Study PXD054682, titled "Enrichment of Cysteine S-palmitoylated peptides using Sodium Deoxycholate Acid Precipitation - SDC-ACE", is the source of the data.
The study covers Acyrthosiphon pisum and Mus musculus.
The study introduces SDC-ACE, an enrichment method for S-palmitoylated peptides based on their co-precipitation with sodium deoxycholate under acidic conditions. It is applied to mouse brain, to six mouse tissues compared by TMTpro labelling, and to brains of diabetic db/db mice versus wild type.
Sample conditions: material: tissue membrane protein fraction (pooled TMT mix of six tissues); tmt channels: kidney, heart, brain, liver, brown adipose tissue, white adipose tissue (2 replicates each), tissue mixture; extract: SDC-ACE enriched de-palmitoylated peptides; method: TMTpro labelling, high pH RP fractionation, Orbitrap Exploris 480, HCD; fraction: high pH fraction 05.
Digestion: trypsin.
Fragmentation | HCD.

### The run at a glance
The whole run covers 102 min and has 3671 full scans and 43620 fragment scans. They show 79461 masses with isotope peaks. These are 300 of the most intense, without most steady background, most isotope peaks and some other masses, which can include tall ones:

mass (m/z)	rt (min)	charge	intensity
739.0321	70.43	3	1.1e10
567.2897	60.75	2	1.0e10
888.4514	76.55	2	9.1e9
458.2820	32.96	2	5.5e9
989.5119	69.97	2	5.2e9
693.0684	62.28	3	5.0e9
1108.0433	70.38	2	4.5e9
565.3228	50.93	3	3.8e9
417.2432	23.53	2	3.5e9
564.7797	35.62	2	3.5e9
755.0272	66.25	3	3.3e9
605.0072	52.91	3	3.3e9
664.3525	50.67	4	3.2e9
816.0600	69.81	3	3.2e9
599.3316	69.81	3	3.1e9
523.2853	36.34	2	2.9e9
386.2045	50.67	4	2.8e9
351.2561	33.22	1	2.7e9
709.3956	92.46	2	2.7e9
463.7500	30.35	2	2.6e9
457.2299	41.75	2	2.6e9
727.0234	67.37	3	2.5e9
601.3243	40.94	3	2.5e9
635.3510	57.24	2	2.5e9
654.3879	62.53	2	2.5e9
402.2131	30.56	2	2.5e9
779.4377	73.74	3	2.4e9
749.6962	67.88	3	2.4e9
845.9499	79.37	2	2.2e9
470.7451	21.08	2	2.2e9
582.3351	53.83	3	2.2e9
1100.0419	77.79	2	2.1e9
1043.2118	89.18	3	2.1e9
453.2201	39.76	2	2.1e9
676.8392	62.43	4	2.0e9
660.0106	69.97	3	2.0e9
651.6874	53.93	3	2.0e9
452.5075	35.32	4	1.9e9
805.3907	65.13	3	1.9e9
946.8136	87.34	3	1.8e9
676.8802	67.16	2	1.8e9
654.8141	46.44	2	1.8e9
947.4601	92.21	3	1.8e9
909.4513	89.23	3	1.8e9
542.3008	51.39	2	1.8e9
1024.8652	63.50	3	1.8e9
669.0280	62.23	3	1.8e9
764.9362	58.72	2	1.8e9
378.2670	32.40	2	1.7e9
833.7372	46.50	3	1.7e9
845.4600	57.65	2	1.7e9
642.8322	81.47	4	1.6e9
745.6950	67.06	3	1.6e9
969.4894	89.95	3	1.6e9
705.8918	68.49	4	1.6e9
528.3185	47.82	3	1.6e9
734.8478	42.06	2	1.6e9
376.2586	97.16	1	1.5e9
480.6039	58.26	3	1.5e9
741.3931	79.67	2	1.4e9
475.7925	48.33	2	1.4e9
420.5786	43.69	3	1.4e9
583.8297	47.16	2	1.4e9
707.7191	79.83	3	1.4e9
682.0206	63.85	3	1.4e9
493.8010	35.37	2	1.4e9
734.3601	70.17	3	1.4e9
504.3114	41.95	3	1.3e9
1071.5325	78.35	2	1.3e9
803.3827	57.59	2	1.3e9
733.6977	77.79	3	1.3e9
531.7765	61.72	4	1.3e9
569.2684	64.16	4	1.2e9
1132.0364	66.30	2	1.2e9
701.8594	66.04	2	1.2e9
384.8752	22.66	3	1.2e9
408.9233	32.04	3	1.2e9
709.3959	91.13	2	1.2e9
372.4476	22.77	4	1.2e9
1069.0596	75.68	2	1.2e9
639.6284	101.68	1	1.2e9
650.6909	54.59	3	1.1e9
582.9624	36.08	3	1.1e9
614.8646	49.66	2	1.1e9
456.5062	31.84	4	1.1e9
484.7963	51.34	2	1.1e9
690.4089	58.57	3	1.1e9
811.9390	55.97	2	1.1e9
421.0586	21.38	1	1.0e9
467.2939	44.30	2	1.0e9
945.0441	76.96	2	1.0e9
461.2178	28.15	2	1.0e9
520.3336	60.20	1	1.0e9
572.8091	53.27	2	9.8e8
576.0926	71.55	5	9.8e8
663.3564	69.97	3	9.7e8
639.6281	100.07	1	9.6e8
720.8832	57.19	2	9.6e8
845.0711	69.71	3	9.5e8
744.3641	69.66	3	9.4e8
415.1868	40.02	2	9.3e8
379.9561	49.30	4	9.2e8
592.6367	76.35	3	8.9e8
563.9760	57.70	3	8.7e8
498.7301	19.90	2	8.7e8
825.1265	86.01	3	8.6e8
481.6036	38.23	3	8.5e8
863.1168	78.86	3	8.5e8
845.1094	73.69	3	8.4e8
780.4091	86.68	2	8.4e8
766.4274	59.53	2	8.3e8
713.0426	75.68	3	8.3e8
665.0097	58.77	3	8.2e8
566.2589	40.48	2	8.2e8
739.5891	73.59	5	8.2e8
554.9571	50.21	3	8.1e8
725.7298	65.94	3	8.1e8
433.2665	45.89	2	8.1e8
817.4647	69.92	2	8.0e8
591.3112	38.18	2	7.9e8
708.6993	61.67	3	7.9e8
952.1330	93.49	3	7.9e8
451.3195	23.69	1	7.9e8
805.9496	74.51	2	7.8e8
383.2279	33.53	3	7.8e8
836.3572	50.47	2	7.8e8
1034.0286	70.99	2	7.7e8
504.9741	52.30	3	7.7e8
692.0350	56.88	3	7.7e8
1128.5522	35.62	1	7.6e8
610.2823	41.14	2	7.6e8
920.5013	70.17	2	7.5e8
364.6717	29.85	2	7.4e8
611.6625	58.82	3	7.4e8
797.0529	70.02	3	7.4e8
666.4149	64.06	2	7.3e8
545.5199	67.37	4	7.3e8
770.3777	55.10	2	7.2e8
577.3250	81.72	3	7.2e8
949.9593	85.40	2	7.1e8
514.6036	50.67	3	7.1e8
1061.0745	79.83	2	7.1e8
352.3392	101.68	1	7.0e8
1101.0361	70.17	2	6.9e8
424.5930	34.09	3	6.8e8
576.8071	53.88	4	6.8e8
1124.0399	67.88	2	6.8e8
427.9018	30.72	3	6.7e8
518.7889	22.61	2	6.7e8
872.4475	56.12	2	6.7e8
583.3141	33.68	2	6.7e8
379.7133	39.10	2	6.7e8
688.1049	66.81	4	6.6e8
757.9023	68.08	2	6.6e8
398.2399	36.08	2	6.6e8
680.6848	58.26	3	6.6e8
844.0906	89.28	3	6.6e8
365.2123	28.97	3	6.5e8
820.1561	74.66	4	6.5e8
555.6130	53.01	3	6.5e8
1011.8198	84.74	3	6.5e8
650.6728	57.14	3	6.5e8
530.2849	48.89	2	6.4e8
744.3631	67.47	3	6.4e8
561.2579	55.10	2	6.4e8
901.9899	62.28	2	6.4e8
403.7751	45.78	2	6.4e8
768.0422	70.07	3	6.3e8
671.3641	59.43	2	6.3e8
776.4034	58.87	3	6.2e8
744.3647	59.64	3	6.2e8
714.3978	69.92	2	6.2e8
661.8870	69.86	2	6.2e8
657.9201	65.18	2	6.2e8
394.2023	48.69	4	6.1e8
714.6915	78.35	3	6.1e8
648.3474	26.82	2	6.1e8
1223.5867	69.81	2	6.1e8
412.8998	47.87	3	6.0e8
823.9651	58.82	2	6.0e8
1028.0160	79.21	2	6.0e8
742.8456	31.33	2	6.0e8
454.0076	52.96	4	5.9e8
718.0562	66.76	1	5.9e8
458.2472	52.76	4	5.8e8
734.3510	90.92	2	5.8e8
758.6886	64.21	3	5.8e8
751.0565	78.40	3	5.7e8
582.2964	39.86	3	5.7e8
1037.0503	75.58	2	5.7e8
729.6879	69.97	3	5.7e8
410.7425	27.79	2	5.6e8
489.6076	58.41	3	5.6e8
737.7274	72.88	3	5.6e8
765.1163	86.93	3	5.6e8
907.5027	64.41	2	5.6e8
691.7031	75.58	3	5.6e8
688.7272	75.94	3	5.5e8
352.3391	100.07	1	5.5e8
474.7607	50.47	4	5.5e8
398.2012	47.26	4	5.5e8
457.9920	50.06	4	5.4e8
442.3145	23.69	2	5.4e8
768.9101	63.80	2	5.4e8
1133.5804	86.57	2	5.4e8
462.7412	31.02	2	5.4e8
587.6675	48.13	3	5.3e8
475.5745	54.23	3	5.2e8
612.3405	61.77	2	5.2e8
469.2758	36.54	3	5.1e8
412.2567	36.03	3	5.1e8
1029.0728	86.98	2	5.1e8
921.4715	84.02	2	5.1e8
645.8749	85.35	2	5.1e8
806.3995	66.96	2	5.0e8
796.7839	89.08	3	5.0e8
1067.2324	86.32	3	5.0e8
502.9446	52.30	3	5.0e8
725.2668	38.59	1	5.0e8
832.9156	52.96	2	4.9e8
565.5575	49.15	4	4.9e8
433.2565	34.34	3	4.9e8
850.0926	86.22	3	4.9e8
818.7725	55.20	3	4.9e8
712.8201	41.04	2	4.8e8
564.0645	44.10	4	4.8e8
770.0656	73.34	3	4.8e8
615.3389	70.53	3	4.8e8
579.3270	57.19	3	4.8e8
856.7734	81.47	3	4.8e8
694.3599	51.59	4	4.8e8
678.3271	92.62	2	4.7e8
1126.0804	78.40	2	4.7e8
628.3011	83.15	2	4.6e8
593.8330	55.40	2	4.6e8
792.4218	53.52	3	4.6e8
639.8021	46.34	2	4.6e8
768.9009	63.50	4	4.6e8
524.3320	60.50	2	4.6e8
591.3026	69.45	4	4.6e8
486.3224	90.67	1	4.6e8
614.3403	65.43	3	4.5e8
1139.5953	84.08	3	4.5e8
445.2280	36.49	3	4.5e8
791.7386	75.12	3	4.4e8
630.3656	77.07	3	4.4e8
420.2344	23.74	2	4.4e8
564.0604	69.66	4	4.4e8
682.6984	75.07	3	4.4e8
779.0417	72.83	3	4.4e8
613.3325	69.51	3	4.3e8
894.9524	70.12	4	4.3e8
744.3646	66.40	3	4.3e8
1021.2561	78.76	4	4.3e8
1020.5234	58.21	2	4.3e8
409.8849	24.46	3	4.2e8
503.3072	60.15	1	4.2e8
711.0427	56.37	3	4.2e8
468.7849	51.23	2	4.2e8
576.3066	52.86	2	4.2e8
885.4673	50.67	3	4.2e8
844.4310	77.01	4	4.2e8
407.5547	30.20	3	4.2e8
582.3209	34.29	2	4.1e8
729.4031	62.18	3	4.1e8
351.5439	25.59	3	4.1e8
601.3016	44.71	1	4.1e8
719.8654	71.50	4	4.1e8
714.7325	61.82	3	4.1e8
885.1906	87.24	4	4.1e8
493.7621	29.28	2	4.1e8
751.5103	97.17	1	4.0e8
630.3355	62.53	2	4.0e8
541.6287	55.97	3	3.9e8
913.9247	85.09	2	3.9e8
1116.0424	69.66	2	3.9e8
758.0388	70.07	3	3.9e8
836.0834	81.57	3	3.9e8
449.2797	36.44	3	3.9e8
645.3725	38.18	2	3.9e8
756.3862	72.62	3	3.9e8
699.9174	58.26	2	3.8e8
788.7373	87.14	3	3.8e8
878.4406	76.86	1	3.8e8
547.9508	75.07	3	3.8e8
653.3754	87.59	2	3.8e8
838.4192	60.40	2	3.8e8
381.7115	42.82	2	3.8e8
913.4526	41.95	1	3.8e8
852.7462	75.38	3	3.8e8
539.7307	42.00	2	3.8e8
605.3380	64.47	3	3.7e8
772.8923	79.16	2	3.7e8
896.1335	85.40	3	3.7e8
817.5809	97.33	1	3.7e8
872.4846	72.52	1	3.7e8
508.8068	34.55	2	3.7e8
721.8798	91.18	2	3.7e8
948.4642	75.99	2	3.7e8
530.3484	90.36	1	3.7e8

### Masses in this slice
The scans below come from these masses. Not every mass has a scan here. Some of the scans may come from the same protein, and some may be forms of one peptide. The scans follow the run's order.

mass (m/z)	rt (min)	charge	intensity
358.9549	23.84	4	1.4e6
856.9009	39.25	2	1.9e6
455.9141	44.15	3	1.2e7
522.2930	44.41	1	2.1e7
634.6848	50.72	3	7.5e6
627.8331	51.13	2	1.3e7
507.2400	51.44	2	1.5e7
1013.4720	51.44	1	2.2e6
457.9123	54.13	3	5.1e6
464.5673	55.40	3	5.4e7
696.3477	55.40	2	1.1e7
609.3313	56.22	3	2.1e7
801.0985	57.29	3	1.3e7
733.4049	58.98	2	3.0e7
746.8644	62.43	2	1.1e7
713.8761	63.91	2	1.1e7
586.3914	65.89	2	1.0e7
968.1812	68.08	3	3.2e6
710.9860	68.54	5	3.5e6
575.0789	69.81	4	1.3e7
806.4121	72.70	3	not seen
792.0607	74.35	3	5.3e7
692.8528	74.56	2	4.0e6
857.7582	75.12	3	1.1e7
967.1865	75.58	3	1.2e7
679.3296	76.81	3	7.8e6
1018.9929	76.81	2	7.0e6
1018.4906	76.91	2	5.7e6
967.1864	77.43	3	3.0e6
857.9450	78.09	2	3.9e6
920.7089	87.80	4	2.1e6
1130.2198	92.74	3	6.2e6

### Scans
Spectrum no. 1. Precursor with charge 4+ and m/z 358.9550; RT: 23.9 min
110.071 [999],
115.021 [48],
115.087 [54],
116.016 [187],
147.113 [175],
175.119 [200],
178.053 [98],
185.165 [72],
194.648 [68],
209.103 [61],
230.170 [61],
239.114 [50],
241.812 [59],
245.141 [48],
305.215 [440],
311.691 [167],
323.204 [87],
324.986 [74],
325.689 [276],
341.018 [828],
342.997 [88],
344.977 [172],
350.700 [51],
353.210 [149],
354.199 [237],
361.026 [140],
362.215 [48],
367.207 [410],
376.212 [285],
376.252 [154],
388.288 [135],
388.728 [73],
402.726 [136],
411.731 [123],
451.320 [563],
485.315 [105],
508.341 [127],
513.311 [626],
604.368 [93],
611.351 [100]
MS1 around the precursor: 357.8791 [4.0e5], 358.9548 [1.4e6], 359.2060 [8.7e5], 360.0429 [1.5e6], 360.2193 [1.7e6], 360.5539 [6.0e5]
Sequences that fit:
#1 [+304.2071]-AHHTAC[+57.0215]K[+304.2071]	99%
From: Protein kinase C and casein kinase substrate in neurons protein 2 (Pacsin2, Q9WVE8)
Labelled peaks: imm(H) 110.071 | internal HT 239.114 | cleaved tag 305.215 | b3^2+ 325.689 | b4-18^2+ 367.207 | b4^2+ 376.212 | b1 376.252 | b5-18^2+ 402.726 | b5^2+ 411.731 | y1 451.320 | a2 485.315 | b2 513.311 | y2 611.351

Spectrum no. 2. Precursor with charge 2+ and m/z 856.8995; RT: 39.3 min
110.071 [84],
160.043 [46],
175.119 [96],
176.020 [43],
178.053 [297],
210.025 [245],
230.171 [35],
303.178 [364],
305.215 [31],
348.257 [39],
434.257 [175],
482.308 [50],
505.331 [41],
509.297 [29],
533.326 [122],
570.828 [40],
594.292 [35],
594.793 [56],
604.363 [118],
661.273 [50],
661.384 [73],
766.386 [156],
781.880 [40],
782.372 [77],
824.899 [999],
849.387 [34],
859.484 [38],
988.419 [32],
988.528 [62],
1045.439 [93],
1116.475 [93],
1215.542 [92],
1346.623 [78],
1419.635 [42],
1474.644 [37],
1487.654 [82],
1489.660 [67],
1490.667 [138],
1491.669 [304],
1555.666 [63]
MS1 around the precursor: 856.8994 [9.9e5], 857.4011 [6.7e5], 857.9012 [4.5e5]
Sequences that fit:
#1 [+304.2071]-EVAGPTEM[+15.9949]C[+57.0215]DQR	99%
From: Utrophin (Utrn, E9Q6R7)
Labelled peaks: y1 175.119 | y2 303.178 | cleaved tag 305.215 | b1 434.257 | a2 505.331 | b2 533.326 | b3 604.363 | y5-64 661.273 | b4 661.384 | parent-64^2+ 824.899 | b6 859.484 | y8-64 988.419 | b7 988.528 | y9-64 1045.439 | y10-64 1116.475 | y11-64 1215.542 | b10-64 1346.623

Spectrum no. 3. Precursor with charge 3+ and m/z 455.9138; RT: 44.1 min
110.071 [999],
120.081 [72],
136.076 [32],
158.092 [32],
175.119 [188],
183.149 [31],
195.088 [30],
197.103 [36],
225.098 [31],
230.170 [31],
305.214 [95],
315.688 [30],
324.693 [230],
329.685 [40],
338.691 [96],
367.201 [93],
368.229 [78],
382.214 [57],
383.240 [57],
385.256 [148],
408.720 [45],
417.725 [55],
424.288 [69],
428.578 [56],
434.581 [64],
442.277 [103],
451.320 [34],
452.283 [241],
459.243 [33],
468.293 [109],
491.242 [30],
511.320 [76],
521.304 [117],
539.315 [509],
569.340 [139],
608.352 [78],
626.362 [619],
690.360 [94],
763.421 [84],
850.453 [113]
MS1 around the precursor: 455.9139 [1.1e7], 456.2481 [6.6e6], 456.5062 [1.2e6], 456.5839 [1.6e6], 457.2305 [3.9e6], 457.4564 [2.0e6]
Sequences that fit:
#1 [+304.2071]-FSHGTM[+15.9949]PLR	99%
From: Very-long-chain enoyl-CoA reductase (Tecr, Q9CY27)
Labelled peaks: imm(H) 110.071 | imm(F) 120.081 | y1-17 158.092 | y1 175.119 | internal HG 195.088 | internal SH-28 197.103 | internal SH 225.098 | cleaved tag 305.214 | b3-18^2+ 329.685 | b3^2+ 338.691 | b4^2+ 367.201 | y3-17 368.229 | y3 385.256 | b5-18^2+ 408.720 | b5^2+ 417.725 | a1 424.288 | parent-64^3+ 434.581 | b1 452.283 | y4-64 468.293 | b6^2+ 491.242 | a2 511.320 | b2-18 521.304 | b2 539.315 | y5-64 569.340 | y6-64 626.362 | y6 690.360 | y7-64 763.421 | y8-64 850.453

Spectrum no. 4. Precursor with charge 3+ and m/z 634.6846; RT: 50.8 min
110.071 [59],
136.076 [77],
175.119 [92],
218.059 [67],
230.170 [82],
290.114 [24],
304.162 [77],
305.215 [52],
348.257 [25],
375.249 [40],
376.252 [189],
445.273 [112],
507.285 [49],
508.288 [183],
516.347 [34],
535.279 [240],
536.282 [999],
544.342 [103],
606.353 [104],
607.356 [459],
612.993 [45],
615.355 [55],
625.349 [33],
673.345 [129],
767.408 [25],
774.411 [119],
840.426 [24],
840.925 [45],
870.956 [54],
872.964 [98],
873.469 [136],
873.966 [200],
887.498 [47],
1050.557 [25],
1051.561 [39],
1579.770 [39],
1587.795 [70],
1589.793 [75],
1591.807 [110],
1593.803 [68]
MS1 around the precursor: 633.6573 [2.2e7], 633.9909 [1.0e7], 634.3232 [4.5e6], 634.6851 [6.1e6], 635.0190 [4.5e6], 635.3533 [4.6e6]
Sequences that fit:
#1 [+304.2071]-YK[+304.2071]EAEPLC[+57.0215]QR	60%
#2 none of these	40%
From: Kinesin light chain 4 (Klc4, Q9DBS5), if the peptide is right
Labelled peaks: imm(Y) 136.076 | y1 175.119 | cleaved tag 305.215 | b5-18^2+ 606.353 | b5^2+ 615.355 | y5 673.345

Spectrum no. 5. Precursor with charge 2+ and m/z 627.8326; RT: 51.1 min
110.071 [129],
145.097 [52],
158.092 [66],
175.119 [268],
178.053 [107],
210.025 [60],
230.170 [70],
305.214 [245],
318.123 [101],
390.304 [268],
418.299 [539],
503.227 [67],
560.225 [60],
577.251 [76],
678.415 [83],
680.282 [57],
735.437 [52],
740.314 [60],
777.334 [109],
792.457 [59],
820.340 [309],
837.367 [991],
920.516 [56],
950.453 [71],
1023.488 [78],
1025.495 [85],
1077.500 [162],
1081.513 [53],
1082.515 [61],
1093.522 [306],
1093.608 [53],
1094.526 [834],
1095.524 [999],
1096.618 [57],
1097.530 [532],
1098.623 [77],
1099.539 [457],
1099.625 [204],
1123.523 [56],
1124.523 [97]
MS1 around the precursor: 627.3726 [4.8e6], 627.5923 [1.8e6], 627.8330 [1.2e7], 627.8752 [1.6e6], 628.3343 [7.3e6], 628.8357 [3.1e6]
Sequences that fit:
#1 [+304.2071]-LPYGGQC[+57.0215]R	99%
From: Laminin subunit beta-2 (Lamb2, Q61292)
Labelled peaks: y1-17 158.092 | y1 175.119 | cleaved tag 305.214 | y2-17 318.123 | a1 390.304 | b1 418.299 | internal PYGGQ 503.227 | y5-17 560.225 | y5 577.251 | b3 678.415 | b4 735.437 | y6 740.314 | b5 792.457 | y7-17 820.340 | y7 837.367 | b6 920.516

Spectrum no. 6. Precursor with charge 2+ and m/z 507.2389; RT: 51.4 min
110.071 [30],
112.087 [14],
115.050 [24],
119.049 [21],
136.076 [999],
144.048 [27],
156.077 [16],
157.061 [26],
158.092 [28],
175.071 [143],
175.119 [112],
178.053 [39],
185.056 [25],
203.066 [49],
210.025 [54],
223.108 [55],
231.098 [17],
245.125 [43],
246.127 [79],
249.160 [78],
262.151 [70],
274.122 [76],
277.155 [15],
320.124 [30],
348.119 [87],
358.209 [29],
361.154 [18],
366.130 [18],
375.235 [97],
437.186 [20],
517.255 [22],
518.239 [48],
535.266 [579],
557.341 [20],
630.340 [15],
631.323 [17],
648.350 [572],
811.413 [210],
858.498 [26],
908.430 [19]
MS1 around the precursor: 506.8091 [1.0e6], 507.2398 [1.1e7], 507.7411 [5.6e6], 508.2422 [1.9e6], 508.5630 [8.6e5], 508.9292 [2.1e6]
Sequences that fit:
#1 DSYLC[+57.0215]LSR	99%
From: Leucine-rich repeat LGI family member 3 (Lgi3, Q8K406)
Labelled peaks: imm(R-17) 112.087 | imm(Y) 136.076 | y1-17 158.092 | a2 175.071 | y1 175.119 | b2-18 185.056 | b2 203.066 | y2-17 245.125 | internal LC[+57.0215]-28 246.127 | internal YL-28 249.160 | y2 262.151 | internal LC[+57.0215] 274.122 | internal YL 277.155 | b3-18 348.119 | y3-17 358.209 | internal C[+57.0215]LS 361.154 | b3 366.130 | y3 375.235 | internal YLC[+57.0215] 437.186 | y4-18 517.255 | y4-17 518.239 | y4 535.266 | y5-18 630.340 | y5-17 631.323 | y5 648.350 | y6 811.413

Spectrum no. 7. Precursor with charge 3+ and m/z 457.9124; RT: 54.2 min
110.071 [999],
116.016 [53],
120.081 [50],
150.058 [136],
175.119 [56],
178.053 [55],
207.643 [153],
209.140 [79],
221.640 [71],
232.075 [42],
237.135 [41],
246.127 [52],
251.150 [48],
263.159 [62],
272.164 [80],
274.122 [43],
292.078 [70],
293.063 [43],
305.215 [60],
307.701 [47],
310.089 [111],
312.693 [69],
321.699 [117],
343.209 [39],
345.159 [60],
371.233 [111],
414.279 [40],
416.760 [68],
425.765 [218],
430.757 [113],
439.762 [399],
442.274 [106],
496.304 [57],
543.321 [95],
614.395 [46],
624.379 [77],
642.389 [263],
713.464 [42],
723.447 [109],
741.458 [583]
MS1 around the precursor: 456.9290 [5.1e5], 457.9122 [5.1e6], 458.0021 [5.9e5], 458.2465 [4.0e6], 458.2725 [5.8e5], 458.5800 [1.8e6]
Sequences that fit:
#1 [+304.2071]-HTVVHLAC[+57.0215]M	99%
From: Very-long-chain enoyl-CoA reductase (Tecr, Q9CY27)
Labelled peaks: imm(H) 110.071 | y1 150.058 | internal VH-28 209.140 | b1^2+ 221.640 | internal AC[+57.0215] 232.075 | internal VH 237.135 | internal HL 251.150 | b2-18^2+ 263.159 | b2^2+ 272.164 | y2-18 292.078 | cleaved tag 305.215 | y2 310.089 | b3-18^2+ 312.693 | b3^2+ 321.699 | internal LAC[+57.0215] 345.159 | b4^2+ 371.233 | a1 414.279 | b5-18^2+ 430.757 | b5^2+ 439.762 | b1 442.274 | b6^2+ 496.304 | b2 543.321 | a3 614.395 | b3-18 624.379 | b3 642.389 | a4 713.464 | b4-18 723.447 | b4 741.458

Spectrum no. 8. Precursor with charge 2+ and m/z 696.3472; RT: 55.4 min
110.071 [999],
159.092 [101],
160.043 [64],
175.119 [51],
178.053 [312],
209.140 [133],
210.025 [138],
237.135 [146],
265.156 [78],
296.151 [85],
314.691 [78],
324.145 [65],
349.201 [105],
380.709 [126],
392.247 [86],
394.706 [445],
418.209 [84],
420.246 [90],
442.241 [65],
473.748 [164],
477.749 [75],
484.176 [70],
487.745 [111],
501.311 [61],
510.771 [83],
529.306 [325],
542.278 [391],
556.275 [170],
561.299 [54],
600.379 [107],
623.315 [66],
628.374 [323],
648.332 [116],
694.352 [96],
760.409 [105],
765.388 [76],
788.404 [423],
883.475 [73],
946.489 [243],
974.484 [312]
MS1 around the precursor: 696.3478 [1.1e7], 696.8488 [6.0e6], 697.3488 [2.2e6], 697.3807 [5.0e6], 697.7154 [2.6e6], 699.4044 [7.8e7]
Sequences that fit:
#1 [+304.2071]-SHVC[+57.0215]WHVY	95%
From: N-alpha-acetyltransferase 15, NatA auxiliary subunit (Naa15, Q80UM3) (or a close relative)
Labelled peaks: imm(H) 110.071 | imm(W) 159.092 | internal HV-28 209.140 | internal HV 237.135 | internal WH-28 296.151 | internal WH 324.145 | b1 392.247 | b4^2+ 394.706 | y3 418.209 | internal C[+57.0215]WH 484.176 | b5^2+ 487.745 | a2 501.311 | b2 529.306 | b6^2+ 556.275 | a3 600.379 | b3 628.374 | a4 760.409 | b4 788.404 | a5 946.489 | b5 974.484

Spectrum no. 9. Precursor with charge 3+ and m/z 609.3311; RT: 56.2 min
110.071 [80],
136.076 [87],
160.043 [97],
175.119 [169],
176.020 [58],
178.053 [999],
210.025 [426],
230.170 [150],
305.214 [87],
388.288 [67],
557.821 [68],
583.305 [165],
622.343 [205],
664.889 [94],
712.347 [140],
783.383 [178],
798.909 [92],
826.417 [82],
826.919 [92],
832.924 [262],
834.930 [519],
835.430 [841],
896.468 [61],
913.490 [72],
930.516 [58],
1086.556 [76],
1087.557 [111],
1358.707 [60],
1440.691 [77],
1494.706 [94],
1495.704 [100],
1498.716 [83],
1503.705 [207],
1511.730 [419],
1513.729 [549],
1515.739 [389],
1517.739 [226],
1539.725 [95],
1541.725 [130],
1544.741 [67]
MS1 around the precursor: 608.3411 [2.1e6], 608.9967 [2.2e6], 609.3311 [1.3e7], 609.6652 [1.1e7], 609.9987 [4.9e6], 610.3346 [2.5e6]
Sequences that fit:
#1 [+304.2071]-YDEAIK[+304.2071]C[+57.0215]YR	99%
From: N-alpha-acetyltransferase 15, NatA auxiliary subunit (Naa15, Q80UM3) (or a close relative)
Labelled peaks: imm(Y) 136.076 | y1 175.119 | cleaved tag 305.214 | y6^2+ 557.821 | b2 583.305 | y7^2+ 622.343 | b6^2+ 664.889 | b3 712.347 | b4 783.383 | b5 896.468 | y4-17 913.490 | y4 930.516 | y8 1358.707

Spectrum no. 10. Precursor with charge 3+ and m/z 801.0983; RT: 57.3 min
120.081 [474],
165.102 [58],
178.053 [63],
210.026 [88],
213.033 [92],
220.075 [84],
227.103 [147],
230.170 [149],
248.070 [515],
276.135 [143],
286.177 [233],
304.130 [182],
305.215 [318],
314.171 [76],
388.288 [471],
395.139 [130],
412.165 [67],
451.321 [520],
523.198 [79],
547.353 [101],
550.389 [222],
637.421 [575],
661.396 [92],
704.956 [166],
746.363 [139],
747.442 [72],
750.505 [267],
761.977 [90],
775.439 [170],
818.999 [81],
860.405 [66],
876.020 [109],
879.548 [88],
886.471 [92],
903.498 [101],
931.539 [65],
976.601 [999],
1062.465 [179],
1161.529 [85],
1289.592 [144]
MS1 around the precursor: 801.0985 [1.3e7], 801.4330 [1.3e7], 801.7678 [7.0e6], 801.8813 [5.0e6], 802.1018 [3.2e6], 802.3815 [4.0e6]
Sequences that fit:
#1 SC[+57.0215]FQQNNNK[+304.2071]PEISVK[+304.2071]	99%
From: Utrophin (Utrn, E9Q6R7)
Labelled peaks: imm(F) 120.081 | a2 220.075 | internal PE 227.103 | b2 248.070 | internal FQ 276.135 | cleaved tag 305.215 | b3 395.139 | y1 451.321 | b4 523.198 | internal NK[+304.2071] 547.353 | y2 550.389 | y3 637.421 | internal NNK[+304.2071] 661.396 | y7^2+ 704.956 | y4 750.505 | y8^2+ 761.977 | internal NNNK[+304.2071] 775.439 | y9^2+ 818.999 | y10^2+ 876.020 | y5 879.548 | y11-17^2+ 931.539 | y6 976.601

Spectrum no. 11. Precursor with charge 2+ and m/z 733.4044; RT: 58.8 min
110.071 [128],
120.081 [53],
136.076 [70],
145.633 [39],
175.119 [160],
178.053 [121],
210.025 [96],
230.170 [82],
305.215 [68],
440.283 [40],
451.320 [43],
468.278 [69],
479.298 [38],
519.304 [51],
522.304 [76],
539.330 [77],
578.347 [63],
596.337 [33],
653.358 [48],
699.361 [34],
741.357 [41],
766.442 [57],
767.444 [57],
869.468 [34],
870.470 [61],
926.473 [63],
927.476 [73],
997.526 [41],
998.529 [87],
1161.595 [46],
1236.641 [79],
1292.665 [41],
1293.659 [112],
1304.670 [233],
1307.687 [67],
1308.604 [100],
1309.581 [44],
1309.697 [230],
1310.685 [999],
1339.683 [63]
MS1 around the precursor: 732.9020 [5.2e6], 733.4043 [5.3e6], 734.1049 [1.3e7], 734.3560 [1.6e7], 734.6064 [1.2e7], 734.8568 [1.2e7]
Sequences that fit:
#1 [+304.2071]-YQGIC[+57.0215]PPVAR with an M+1 precursor	99%
From: Angiotensin-converting enzyme (Ace, P09470)
Labelled peaks: imm(Y) 136.076 | y1 175.119 | cleaved tag 305.215 | a1 440.283 | b1 468.278 | y5-17 522.304 | y5 539.330 | b2 596.337 | b3 653.358 | y6 699.361 | b4 766.442 | b4 isotope 767.444 | y8 869.468 | y8 isotope 870.470 | b5 926.473 | b5 isotope 927.476 | y9 997.526 | y9 isotope 998.529

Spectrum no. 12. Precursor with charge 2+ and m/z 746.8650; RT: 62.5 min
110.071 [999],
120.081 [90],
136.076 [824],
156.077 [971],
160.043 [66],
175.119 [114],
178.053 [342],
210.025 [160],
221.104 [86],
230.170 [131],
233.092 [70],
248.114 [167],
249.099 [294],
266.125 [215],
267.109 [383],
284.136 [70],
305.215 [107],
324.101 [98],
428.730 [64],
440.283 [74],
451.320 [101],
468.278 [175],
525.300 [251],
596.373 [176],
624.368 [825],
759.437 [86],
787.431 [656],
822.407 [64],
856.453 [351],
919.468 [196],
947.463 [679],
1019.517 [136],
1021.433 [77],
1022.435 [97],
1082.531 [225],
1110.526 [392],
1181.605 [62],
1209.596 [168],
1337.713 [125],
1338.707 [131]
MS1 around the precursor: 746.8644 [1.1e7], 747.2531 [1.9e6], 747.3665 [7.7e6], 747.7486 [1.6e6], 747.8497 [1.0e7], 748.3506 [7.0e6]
Sequences that fit:
#1 [+304.2071]-YGVYC[+57.0215]YVQH	99%
From: Hyaluronan and proteoglycan link protein 3 (Hapln3, Q80WM5)
Labelled peaks: imm(H) 110.071 | imm(Y) 136.076 | y1 156.077 | y2-18 266.125 | y2-17 267.109 | y2 284.136 | cleaved tag 305.215 | internal YC[+57.0215] 324.101 | a1 440.283 | b1 468.278 | b2 525.300 | a3 596.373 | b3 624.368 | a4 759.437 | b4 787.431 | a5 919.468 | b5 947.463 | a6 1082.531 | b6 1110.526 | a7 1181.605 | b7 1209.596

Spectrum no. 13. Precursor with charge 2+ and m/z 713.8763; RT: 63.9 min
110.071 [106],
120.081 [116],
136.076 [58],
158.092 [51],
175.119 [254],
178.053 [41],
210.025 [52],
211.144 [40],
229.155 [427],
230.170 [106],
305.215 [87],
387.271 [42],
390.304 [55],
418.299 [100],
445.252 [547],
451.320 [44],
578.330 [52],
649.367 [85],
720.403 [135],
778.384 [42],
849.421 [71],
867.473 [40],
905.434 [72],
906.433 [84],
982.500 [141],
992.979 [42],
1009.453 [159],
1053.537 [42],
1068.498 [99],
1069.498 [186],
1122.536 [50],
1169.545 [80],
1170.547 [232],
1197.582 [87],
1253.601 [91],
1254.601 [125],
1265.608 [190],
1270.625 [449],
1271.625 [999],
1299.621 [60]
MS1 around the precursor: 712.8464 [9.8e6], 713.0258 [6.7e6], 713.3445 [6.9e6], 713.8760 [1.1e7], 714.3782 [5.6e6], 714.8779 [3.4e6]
Sequences that fit:
#1 [+304.2071]-LC[+57.0215]AAFDAQAR	99%
From: ATP-binding cassette sub-family C member 8 (Abcc8, B2RUS7)
Labelled peaks: imm(F) 120.081 | y1-17 158.092 | y1 175.119 | cleaved tag 305.215 | a1 390.304 | b1 418.299 | y4 445.252 | b2 578.330 | b3 649.367 | b4 720.403 | y7 778.384 | y8 849.421 | b5 867.473 | b6 982.500 | y9 1009.453 | b7 1053.537

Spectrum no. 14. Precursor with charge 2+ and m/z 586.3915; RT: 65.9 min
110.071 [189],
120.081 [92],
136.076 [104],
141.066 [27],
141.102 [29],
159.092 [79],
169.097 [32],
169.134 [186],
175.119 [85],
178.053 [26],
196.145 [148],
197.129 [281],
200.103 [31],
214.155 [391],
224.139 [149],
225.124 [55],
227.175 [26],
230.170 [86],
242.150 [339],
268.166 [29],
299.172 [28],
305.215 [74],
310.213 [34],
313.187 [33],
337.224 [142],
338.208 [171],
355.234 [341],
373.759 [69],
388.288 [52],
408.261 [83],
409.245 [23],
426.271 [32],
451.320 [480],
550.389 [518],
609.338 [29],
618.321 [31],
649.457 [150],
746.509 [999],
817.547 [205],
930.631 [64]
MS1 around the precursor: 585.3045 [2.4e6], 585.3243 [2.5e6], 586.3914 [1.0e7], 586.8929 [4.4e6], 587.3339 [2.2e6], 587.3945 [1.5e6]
Sequences that fit:
#1 QLLAPVVK[+304.2071]	50%
#2 QILAPVVK[+304.2071]	50%
From: Ras GTPase-activating-like protein IQGAP2 (Iqgap2, Q3UQ44) (or a close relative)
Labelled peaks, assuming the first: internal AP-28 141.102 | internal AP 169.097 | internal PV-28 169.134 | internal PV 197.129 | a2 214.155 | b2-18 224.139 | b2-17 225.124 | internal LL 227.175 | b2 242.150 | internal APV 268.166 | cleaved tag 305.215 | b3-18 337.224 | b3-17 338.208 | b3 355.234 | y4^2+ 373.759 | b4-18 408.261 | b4-17 409.245 | b4 426.271 | y1 451.320 | y2 550.389 | y3 649.457 | y4 746.509 | y5 817.547 | y6 930.631

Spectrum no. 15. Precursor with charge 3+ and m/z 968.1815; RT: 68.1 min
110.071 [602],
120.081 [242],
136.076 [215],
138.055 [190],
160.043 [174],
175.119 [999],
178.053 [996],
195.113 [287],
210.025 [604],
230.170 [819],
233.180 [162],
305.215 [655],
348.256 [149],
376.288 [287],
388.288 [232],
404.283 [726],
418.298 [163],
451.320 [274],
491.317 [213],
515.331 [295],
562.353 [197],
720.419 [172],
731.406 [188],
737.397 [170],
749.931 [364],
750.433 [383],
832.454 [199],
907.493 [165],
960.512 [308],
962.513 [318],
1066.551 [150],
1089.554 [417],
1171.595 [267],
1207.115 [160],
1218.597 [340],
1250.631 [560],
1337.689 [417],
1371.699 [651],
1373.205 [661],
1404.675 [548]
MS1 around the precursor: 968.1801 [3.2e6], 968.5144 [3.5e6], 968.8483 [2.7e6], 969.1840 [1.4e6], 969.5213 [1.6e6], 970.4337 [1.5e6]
Sequences that fit:
#1 [+304.2071]-VSAGTSC[+57.0215]VK[+304.2071]WEEQTSEQVLR	99%
From: Methionyl-tRNA formyltransferase, mitochondrial (Mtfmt, Q9D799)
Labelled peaks: y1 175.119 | cleaved tag 305.215 | a1 376.288 | b1 404.283 | b2 491.317 | y4 515.331 | b3 562.353 | b5 720.419 | y6 731.406 | b9^2+ 749.931 | b9^2+ isotope 750.433 | y7 832.454 | b11^2+ 907.493 | y8 960.512 | parent-17^3+ 962.513 | b8 1066.551 | y9 1089.554 | y10 1218.597 | y11 1404.675

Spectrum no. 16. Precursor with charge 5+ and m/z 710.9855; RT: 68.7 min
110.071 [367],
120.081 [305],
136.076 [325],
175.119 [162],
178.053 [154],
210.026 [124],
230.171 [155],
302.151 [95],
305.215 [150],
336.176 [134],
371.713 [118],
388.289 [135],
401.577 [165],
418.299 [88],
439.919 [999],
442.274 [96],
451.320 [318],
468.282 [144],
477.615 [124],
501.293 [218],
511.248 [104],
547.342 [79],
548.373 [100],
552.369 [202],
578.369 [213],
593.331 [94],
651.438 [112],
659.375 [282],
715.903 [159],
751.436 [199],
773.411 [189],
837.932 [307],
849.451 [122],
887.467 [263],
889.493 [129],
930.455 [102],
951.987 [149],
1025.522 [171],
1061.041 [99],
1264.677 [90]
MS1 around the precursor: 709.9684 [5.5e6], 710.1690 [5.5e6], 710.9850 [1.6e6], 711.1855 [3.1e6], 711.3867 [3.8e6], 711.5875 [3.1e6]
Sequences that fit:
#1 [+304.2071]-HGDGVK[+304.2071]DIAFEVEDC[+57.0215]DHIVQK[+304.2071]AR	99%
From: 4-hydroxyphenylpyruvate dioxygenase (Hpd, P49429)
Labelled peaks: imm(H) 110.071 | imm(F) 120.081 | y1 175.119 | cleaved tag 305.215 | b4^2+ 336.176 | b6^3+ 401.577 | b7^3+ 439.919 | b1 442.274 | b8^3+ 477.615 | b9^3+ 501.293 | y7^2+ 578.369 | b11^3+ 593.331 | b7^2+ 659.375 | b9^2+ 751.436 | y10^2+ 773.411 | y11^2+ 837.932 | y12^2+ 887.467 | b11^2+ 889.493 | y13^2+ 951.987 | y14^2+ 1025.522

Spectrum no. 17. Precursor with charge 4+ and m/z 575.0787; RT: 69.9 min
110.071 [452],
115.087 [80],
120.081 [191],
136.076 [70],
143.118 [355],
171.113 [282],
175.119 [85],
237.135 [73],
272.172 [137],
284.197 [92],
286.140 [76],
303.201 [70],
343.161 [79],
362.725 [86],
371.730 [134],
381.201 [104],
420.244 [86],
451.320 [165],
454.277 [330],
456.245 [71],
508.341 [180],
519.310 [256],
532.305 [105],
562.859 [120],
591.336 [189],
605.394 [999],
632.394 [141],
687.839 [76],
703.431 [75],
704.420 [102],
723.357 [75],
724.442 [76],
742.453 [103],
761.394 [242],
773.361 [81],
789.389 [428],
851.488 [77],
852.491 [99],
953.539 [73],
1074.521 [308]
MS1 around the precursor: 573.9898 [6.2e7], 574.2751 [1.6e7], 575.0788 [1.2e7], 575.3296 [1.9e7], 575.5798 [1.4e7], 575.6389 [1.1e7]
Sequences that fit:
#1 GVDRTPYLGDVAIVVHPGK[+304.2071]	90%
From: Dihydropyrimidinase-related protein 5 (Dpysl5, Q9EQF6)
Labelled peaks: imm(H) 110.071 | imm(Y) 136.076 | internal LG-28 143.118 | internal LG 171.113 | internal VH 237.135 | internal VAI 284.197 | internal LGD 286.140 | y3^2+ 303.201 | internal GDVA 343.161 | y4^2+ 371.730 | y1 451.320 | y2 508.341 | y8^2+ 562.859 | y3 605.394 | y4-18 724.442 | y4 742.453 | a7 761.394 | b7 789.389 | b10 1074.521

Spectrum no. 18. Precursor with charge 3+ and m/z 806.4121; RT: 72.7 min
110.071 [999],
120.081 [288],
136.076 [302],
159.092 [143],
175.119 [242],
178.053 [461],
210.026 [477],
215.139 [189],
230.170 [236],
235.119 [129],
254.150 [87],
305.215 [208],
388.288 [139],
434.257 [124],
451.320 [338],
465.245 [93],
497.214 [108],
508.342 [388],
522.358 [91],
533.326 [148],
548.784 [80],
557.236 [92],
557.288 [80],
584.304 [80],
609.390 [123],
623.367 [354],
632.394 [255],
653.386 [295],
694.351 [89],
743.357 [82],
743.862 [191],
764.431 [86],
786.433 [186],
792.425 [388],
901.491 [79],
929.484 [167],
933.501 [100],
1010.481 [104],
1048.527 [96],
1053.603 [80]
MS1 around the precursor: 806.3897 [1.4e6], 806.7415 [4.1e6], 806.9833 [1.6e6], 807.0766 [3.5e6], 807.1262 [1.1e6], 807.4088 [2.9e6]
Sequences that fit:
#1 [+304.2071]-EVVC[+57.0215]HPSAWDFYNGK[+304.2071]	99%
From: Angiotensin-converting enzyme (Ace, P09470)
Labelled peaks: imm(H) 110.071 | imm(F) 120.081 | imm(Y) 136.076 | imm(W) 159.092 | internal HP 235.119 | cleaved tag 305.215 | b1 434.257 | y1 451.320 | b5^2+ 465.245 | y2 508.342 | b2 533.326 | internal PSAWD 557.236 | b7^2+ 557.288 | b3 632.394 | b10^2+ 743.357 | a4 764.431 | b4 792.425 | a5 901.491 | b5 929.484

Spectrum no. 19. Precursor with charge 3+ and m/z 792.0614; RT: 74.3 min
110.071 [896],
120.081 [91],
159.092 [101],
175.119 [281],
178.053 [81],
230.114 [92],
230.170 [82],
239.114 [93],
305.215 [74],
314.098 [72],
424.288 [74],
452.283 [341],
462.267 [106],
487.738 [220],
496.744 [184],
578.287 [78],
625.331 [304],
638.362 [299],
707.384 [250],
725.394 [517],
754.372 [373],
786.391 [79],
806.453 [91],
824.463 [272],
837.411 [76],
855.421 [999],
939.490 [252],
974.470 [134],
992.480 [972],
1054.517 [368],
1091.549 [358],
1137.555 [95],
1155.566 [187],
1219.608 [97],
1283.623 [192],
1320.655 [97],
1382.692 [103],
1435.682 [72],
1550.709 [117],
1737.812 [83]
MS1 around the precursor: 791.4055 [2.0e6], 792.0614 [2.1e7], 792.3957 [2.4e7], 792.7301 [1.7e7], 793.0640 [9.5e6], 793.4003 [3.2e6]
Sequences that fit:
#1 [+304.2071]-FWSVDDTQVHTEYSSLR	99%
From: 4-hydroxyphenylpyruvate dioxygenase (Hpd, P49429)
Labelled peaks: imm(H) 110.071 | imm(F) 120.081 | imm(W) 159.092 | y1 175.119 | internal TQ 230.114 | internal HT 239.114 | cleaved tag 305.215 | a1 424.288 | b1 452.283 | y4 462.267 | y8-18^2+ 487.738 | y8^2+ 496.744 | y5 625.331 | b2 638.362 | b3-18 707.384 | b3 725.394 | y6 754.372 | parent-17^3+ 786.391 | b4-18 806.453 | b4 824.463 | y7-18 837.411 | y7 855.421 | b5 939.490 | y8-18 974.470 | y8 992.480 | b6 1054.517 | y9 1091.549 | b7-18 1137.555 | b7 1155.566 | y10 1219.608 | b8 1283.623 | y11 1320.655 | b9 1382.692 | y12 1435.682 | y13 1550.709

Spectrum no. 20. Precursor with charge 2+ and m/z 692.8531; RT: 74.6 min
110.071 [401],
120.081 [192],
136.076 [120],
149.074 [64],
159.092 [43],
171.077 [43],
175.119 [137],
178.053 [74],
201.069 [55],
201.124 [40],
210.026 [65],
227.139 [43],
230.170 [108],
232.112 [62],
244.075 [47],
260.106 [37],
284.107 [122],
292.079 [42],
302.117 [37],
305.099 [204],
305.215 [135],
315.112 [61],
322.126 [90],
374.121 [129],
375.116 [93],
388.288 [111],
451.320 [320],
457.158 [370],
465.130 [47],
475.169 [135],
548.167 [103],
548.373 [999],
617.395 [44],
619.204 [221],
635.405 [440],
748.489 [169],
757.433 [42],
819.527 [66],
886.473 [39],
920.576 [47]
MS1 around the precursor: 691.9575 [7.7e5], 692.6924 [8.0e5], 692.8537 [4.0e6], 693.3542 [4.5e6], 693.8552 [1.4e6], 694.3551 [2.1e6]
Sequences that fit:
#1 [+42.0106]-MMC[+57.0215]TALSPK[+304.2071]	99%
From: Growth arrest-specific protein 2 (Gas2, P11862)
Labelled peaks: internal LS 201.124 | internal MC[+57.0215] 292.079 | b2 305.099 | cleaved tag 305.215 | y1 451.320 | b3 465.130 | b4-18 548.167 | y2 548.373 | y3-18 617.395 | b5-18 619.204 | y3 635.405 | y4 748.489 | y5 819.527 | y6 920.576

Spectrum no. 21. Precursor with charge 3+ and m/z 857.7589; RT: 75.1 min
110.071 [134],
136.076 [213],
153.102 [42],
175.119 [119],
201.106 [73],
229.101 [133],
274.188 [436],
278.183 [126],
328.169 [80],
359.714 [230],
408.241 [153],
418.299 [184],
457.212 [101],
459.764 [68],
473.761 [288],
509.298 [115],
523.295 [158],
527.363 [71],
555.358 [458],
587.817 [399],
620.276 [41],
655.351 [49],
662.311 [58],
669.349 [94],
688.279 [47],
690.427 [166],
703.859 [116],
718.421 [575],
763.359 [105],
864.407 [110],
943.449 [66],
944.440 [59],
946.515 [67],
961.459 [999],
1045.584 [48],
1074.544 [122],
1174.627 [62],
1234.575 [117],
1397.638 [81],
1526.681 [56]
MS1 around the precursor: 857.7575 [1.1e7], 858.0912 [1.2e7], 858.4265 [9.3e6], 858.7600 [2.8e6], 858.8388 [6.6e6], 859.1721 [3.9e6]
Sequences that fit:
#1 [+304.2071]-LHYPMVEYC[+57.0215]IPTTSGEDVR	99%
From: Utrophin (Utrn, E9Q6R7)
Labelled peaks: imm(H) 110.071 | imm(Y) 136.076 | y1 175.119 | internal PM-28 201.106 | internal PM 229.101 | y2 274.188 | b2^2+ 278.183 | internal PMV 328.169 | b3^2+ 359.714 | b4^2+ 408.241 | b1 418.299 | internal PMVE 457.212 | b5^2+ 473.761 | b6^2+ 523.295 | a2 527.363 | b2 555.358 | b7^2+ 587.817 | internal PMVEY 620.276 | y6 662.311 | b8^2+ 669.349 | a3 690.427 | b3 718.421 | y7 763.359 | y8 864.407 | y9-18 943.449 | y9-17 944.440 | b5 946.515 | y9 961.459 | b6 1045.584 | y10 1074.544 | b7 1174.627 | y11 1234.575 | y12 1397.638 | y13 1526.681

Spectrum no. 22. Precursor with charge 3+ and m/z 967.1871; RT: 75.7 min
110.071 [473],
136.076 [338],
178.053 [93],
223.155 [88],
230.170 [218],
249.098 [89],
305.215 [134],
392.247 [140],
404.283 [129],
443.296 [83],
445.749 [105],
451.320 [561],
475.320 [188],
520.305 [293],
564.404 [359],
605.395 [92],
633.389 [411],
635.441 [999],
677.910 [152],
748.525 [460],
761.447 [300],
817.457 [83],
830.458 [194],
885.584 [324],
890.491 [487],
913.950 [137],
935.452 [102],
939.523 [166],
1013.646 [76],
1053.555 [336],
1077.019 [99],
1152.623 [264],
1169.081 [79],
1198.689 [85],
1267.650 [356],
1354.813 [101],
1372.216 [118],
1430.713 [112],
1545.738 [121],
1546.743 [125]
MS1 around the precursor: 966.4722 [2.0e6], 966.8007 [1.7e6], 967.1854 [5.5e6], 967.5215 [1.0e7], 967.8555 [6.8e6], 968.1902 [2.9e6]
Sequences that fit:
#1 [+304.2071]-SQIQEYVDYN[+0.9840]GGAGVQHIALK[+304.2071]	99%
From: 4-hydroxyphenylpyruvate dioxygenase (Hpd, P49429)
Labelled peaks: imm(H) 110.071 | imm(Y) 136.076 | cleaved tag 305.215 | b1 392.247 | y5^2+ 443.296 | y1 451.320 | b2 520.305 | y2 564.404 | a3 605.395 | b3 633.389 | y3 635.441 | y11^2+ 677.910 | y4 748.525 | b4 761.447 | y5 885.584 | b5 890.491 | y6 1013.646 | b6 1053.555 | b7 1152.623 | b8 1267.650 | y11 1354.813 | b9 1430.713 | b10 1545.738 | b10 isotope 1546.743

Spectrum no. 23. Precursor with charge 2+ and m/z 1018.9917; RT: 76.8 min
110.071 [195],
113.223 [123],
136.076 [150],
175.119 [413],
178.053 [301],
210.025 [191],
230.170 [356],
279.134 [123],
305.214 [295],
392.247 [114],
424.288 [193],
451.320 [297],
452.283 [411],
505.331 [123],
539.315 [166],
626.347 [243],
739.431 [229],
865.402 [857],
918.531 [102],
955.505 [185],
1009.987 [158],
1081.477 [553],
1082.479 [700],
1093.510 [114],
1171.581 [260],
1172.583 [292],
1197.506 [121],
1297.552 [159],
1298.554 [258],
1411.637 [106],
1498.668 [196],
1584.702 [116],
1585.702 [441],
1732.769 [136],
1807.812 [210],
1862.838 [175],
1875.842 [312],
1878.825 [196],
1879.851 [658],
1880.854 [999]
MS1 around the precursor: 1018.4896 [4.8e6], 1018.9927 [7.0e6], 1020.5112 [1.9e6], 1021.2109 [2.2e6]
Sequences that fit:
#1 [+304.2071]-FSSITDTDIC[+57.0215]NAMTR with an M+1 precursor	99%
From: DNA topoisomerase 3-beta-1 (Top3b, Q9Z321)
Labelled peaks: y1 175.119 | cleaved tag 305.214 | a1 424.288 | b1 452.283 | b2 539.315 | b3 626.347 | b4 739.431 | y7 865.402 | b6 955.505 | parent-17^2+ 1009.987 | y9 1081.477 | y9 isotope 1082.479 | b8 1171.581 | b8 isotope 1172.583 | y11 1297.552 | y11 isotope 1298.554 | y14 1584.702 | y14 isotope 1585.702

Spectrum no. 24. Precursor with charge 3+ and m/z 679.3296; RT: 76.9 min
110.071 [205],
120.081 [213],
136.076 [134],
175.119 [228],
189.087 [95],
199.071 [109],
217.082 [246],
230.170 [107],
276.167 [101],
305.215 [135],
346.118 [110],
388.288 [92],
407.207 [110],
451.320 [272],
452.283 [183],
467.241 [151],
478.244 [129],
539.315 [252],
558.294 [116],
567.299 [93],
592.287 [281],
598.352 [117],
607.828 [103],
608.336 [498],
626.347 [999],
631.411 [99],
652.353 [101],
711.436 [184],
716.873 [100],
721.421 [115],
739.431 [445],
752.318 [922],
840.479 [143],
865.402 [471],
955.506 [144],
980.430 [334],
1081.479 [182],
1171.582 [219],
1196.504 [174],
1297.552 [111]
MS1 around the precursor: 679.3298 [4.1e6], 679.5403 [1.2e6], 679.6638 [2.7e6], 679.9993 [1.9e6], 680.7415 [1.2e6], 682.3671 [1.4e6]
Sequences that fit:
#1 [+304.2071]-FSSITDTDIC[+57.0215]NAMTR	99%
From: DNA topoisomerase 3-beta-1 (Top3b, Q9Z321)
Labelled peaks: imm(F) 120.081 | y1 175.119 | internal TD-28 189.087 | internal TD-18 199.071 | internal TD 217.082 | y2 276.167 | cleaved tag 305.215 | internal C[+57.0215]NA 346.118 | y3 407.207 | b1 452.283 | y4 478.244 | b2 539.315 | y5 592.287 | a3 598.352 | b3-18 608.336 | b3 626.347 | a4 711.436 | b4-18 721.421 | b4 739.431 | y6 752.318 | b5 840.479 | y7 865.402 | b6 955.506 | y8 980.430 | y9 1081.479 | b8 1171.582 | y10 1196.504 | y11 1297.552

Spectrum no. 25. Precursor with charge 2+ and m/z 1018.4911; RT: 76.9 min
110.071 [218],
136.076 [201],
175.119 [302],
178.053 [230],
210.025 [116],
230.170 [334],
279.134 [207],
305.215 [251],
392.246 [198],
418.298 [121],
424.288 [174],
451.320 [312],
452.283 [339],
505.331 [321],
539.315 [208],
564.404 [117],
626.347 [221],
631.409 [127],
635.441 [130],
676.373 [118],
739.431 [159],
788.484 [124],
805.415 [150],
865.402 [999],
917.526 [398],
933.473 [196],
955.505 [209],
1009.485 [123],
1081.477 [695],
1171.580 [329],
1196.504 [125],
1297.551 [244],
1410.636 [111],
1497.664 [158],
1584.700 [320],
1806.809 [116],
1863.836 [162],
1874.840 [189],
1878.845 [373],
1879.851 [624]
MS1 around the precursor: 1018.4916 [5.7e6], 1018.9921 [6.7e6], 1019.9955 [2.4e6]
Same neutral mass as scan 24, in a different charge state and at about the same time. Recurring here: scan 24's b4, b6, b8, y1, y7, y9, y10 and y11.
Sequences that fit:
#1 [+304.2071]-FSSITDTDIC[+57.0215]NAMTR	99%
From: DNA topoisomerase 3-beta-1 (Top3b, Q9Z321)
Labelled peaks: y1 175.119 | cleaved tag 305.215 | a1 424.288 | b1 452.283 | b2 539.315 | b3 626.347 | b4 739.431 | y7 865.402 | b6 955.505 | parent-18^2+ 1009.485 | y9 1081.477 | b8 1171.580 | y10 1196.504 | y11 1297.551 | y12 1410.636 | y13 1497.664 | y14 1584.700

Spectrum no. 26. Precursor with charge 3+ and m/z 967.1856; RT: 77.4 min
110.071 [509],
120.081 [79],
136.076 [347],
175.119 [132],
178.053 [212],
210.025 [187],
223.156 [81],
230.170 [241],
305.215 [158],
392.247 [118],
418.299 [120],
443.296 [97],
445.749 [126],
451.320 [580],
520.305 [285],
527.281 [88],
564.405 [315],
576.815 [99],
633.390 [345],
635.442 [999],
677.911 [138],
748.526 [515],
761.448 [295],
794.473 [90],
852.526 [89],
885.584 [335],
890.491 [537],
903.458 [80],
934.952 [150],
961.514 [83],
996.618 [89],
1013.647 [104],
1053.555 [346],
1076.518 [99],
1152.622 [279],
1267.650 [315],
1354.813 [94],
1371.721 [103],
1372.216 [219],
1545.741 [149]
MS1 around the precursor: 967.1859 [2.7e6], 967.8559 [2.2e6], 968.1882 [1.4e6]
The same precursor as scan 22, but 2 min later. Recurring here: scan 22's y2, y3, y4, y5, y5^2+, y6, y11 and y11^2+.
Sequences that fit:
#1 [+304.2071]-SQIQEYVDYN[+0.9840]GGAGVQHIALK[+304.2071]	98%
From: 4-hydroxyphenylpyruvate dioxygenase (Hpd, P49429)
Labelled peaks: imm(H) 110.071 | imm(Y) 136.076 | cleaved tag 305.215 | b1 392.247 | y5^2+ 443.296 | y1 451.320 | b2 520.305 | y2 564.405 | b3 633.390 | y3 635.442 | y11^2+ 677.911 | y4 748.526 | b4 761.448 | y5 885.584 | b5 890.491 | parent-17^3+ 961.514 | y6-17 996.618 | y6 1013.647 | b6 1053.555 | b17^2+ 1076.518 | b7 1152.622 | b8 1267.650 | y11 1354.813 | b10 1545.741

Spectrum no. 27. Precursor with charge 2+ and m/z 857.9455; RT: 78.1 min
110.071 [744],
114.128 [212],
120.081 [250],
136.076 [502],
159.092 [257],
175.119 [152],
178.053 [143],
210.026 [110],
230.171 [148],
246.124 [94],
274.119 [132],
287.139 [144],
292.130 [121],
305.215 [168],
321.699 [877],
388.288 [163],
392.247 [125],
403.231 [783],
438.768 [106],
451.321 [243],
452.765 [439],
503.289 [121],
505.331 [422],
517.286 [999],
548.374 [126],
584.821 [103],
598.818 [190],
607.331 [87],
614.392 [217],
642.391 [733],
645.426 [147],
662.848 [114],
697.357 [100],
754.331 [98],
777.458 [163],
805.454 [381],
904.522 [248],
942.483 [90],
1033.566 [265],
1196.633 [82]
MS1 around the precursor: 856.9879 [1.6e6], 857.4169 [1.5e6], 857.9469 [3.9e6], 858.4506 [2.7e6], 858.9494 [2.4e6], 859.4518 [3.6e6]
Sequences that fit:
#1 [+304.2071]-SLHYVEYQSWV	99%
From: Amino acid transporter (RP23-163L4.1-010, A2APM8)
Labelled peaks: imm(H) 110.071 | imm(Y) 136.076 | imm(W) 159.092 | internal SW-28 246.124 | internal SW 274.119 | internal YQ 292.130 | cleaved tag 305.215 | b1 392.247 | b5^2+ 452.765 | b2 505.331 | b6^2+ 517.286 | b7^2+ 598.818 | a3 614.392 | b3 642.391 | b8^2+ 662.848 | b9-18^2+ 697.357 | a4 777.458 | b4 805.454 | b5 904.522 | b6 1033.566 | b7 1196.633

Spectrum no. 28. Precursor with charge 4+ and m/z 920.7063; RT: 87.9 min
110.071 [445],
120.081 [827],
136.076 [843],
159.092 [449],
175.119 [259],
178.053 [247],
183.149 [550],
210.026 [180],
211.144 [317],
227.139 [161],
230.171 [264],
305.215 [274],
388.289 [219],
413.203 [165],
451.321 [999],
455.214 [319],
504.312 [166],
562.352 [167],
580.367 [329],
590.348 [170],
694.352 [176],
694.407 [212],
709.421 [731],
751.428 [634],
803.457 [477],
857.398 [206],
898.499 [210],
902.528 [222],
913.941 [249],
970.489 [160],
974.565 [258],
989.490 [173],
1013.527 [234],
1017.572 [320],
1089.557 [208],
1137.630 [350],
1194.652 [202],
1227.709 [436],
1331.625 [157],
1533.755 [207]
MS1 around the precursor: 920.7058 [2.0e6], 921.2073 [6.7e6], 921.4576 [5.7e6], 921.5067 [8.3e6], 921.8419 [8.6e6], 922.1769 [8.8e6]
Sequences that fit:
#1 FK[+304.2071]EPPAYGPM[+15.9949]C[+57.0215]DILWSDPLEDFGNEK[+304.2071]	90%
#2 FK[+304.2071]EPPAYGP[+15.9949]MC[+57.0215]DILWSDPLEDFGNEK[+304.2071]	5%
From: Protein phosphatase 3 catalytic subunit alpha (Ppp3ca, P63328)
Labelled peaks, assuming the first: imm(F) 120.081 | imm(Y) 136.076 | imm(W) 159.092 | internal PL-28 183.149 | internal PL 211.144 | cleaved tag 305.215 | internal SDPL 413.203 | y1 451.321 | internal DPLE 455.214 | y2-18 562.352 | y3 694.407 | b3 709.421 | y4 751.428 | b12^2+ 857.398 | y5 898.499 | b13^2+ 913.941 | b14^2+ 970.489 | b6 974.565 | y6 1013.527 | b7 1137.630 | b8 1194.652

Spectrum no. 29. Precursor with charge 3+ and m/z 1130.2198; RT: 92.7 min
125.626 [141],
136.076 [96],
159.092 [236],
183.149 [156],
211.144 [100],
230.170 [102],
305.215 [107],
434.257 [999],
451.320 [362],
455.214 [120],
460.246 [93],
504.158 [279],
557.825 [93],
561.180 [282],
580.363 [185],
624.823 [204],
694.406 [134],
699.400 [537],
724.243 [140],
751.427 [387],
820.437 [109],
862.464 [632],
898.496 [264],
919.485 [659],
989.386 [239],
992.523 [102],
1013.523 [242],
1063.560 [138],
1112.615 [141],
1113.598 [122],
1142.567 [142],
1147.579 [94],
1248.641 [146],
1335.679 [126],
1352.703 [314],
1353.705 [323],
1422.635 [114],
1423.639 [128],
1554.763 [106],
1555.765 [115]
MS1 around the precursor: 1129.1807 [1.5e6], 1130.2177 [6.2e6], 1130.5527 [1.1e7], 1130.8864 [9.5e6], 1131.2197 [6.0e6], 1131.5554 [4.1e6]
Against scan 28, this peptide measures about 291.16 Da lighter. Shared peaks include scan 28's y1, y3, y4, y5 and y6.
Sequences that fit:
#1 [+304.2071]-EPPAYGPMC[+57.0215]DILWSDPLEDFGNEK[+304.2071]	99%
From: Protein phosphatase 3 catalytic subunit alpha (Ppp3ca, P63328)
Labelled peaks: imm(Y) 136.076 | imm(W) 159.092 | internal PL-28 183.149 | internal PL 211.144 | cleaved tag 305.215 | b1 434.257 | y1 451.320 | internal DPLE 455.214 | internal PMC[+57.0215]D 504.158 | y2 580.363 | y3 694.406 | b4 699.400 | y4 751.427 | b5 862.464 | y5 898.496 | b6 919.485 | y6 1013.523 | y7 1142.567 | b8 1147.579 | y9-17 1335.679 | y9 1352.703 | y9 isotope 1353.705 | b10 1422.635 | b10 isotope 1423.639 | y11 1554.763 | y11 isotope 1555.765

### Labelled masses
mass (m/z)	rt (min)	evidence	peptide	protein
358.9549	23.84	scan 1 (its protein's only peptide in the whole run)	[+304.2071]-AHHTAC[+57.0215]K[+304.2071]	Pacsin2 (rests on one peptide)
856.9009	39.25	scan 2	[+304.2071]-EVAGPTEM[+15.9949]C[+57.0215]DQR	Utrn
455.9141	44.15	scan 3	[+304.2071]-FSHGTM[+15.9949]PLR	Tecr
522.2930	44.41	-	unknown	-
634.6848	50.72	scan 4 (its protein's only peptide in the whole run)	[+304.2071]-YK[+304.2071]EAEPLC[+57.0215]QR (uncertain)	Klc4, if the peptide is right (rests on one peptide)
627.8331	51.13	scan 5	[+304.2071]-LPYGGQC[+57.0215]R	Lamb2
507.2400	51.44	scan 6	DSYLC[+57.0215]LSR	Lgi3
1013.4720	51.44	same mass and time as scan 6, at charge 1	DSYLC[+57.0215]LSR	Lgi3
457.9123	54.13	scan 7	[+304.2071]-HTVVHLAC[+57.0215]M	Tecr
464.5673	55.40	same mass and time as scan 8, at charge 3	[+304.2071]-SHVC[+57.0215]WHVY	Naa15 (or a close relative)
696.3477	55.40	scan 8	[+304.2071]-SHVC[+57.0215]WHVY	Naa15 (or a close relative)
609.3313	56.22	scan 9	[+304.2071]-YDEAIK[+304.2071]C[+57.0215]YR	Naa15 (or a close relative)
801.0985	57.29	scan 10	SC[+57.0215]FQQNNNK[+304.2071]PEISVK[+304.2071]	Utrn
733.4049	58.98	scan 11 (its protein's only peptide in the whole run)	[+304.2071]-YQGIC[+57.0215]PPVAR with an M+1 precursor	Ace (rests on one peptide)
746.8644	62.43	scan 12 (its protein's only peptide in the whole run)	[+304.2071]-YGVYC[+57.0215]YVQH	Hapln3 (rests on one peptide)
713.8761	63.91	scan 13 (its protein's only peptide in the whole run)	[+304.2071]-LC[+57.0215]AAFDAQAR	Abcc8 (rests on one peptide)
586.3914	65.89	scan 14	QLLAPVVK[+304.2071] (I or L uncertain)	Iqgap2 (or a close relative)
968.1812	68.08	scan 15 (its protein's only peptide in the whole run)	[+304.2071]-VSAGTSC[+57.0215]VK[+304.2071]WEEQTSEQVLR	Mtfmt (rests on one peptide)
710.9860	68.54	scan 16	[+304.2071]-HGDGVK[+304.2071]DIAFEVEDC[+57.0215]DHIVQK[+304.2071]AR	Hpd
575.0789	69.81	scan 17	GVDRTPYLGDVAIVVHPGK[+304.2071]	Dpysl5
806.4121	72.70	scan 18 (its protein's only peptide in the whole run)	[+304.2071]-EVVC[+57.0215]HPSAWDFYNGK[+304.2071]	Ace (rests on one peptide)
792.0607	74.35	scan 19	[+304.2071]-FWSVDDTQVHTEYSSLR	Hpd
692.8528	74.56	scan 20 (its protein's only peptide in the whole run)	[+42.0106]-MMC[+57.0215]TALSPK[+304.2071]	Gas2 (rests on one peptide)
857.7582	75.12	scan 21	[+304.2071]-LHYPMVEYC[+57.0215]IPTTSGEDVR	Utrn
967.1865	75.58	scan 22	[+304.2071]-SQIQEYVDYN[+0.9840]GGAGVQHIALK[+304.2071]	Hpd
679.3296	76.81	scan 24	[+304.2071]-FSSITDTDIC[+57.0215]NAMTR	Top3b
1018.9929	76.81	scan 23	[+304.2071]-FSSITDTDIC[+57.0215]NAMTR with an M+1 precursor	Top3b
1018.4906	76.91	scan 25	[+304.2071]-FSSITDTDIC[+57.0215]NAMTR	Top3b
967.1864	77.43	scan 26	[+304.2071]-SQIQEYVDYN[+0.9840]GGAGVQHIALK[+304.2071]	Hpd
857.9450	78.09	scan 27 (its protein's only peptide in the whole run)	[+304.2071]-SLHYVEYQSWV	RP23-163L4.1-010 (rests on one peptide)
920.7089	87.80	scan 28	FK[+304.2071]EPPAYGPM[+15.9949]C[+57.0215]DILWSDPLEDFGNEK[+304.2071] (site uncertain)	Ppp3ca
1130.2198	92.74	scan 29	[+304.2071]-EPPAYGPMC[+57.0215]DILWSDPLEDFGNEK[+304.2071]	Ppp3ca

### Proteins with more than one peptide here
- Scans 2, 10 and 21: 3 peptides of Utrophin (Utrn, E9Q6R7). These scans cover residues 2976-2987, 3020-3034 and 3107-3125 of its 3430 residues.
- Scans 3 and 7: 2 peptides of Very-long-chain enoyl-CoA reductase (Tecr, Q9CY27). These scans cover residues 124-132 and 151-159 of its 308 residues.
- Scans 8 and 9: 2 peptides of N-alpha-acetyltransferase 15, NatA auxiliary subunit (Naa15, Q80UM3). These scans cover residues 79-86 and 96-104 of its 865 residues. Each could also come from a close relative.
- Scans 11 and 18: 2 peptides of Angiotensin-converting enzyme (Ace, P09470). These scans cover residues 504-513 and 959-973 of its 1312 residues.
- Scans 16, 19, 22 and 26: 3 peptides of 4-hydroxyphenylpyruvate dioxygenase (Hpd, P49429). These scans cover residues 89-111, 209-225 and 250-270 of its 393 residues.
- Scans 28 and 29: 2 peptides of Protein phosphatase 3 catalytic subunit alpha (Ppp3ca, P63328). These scans cover residues 218-243 of its 521 residues.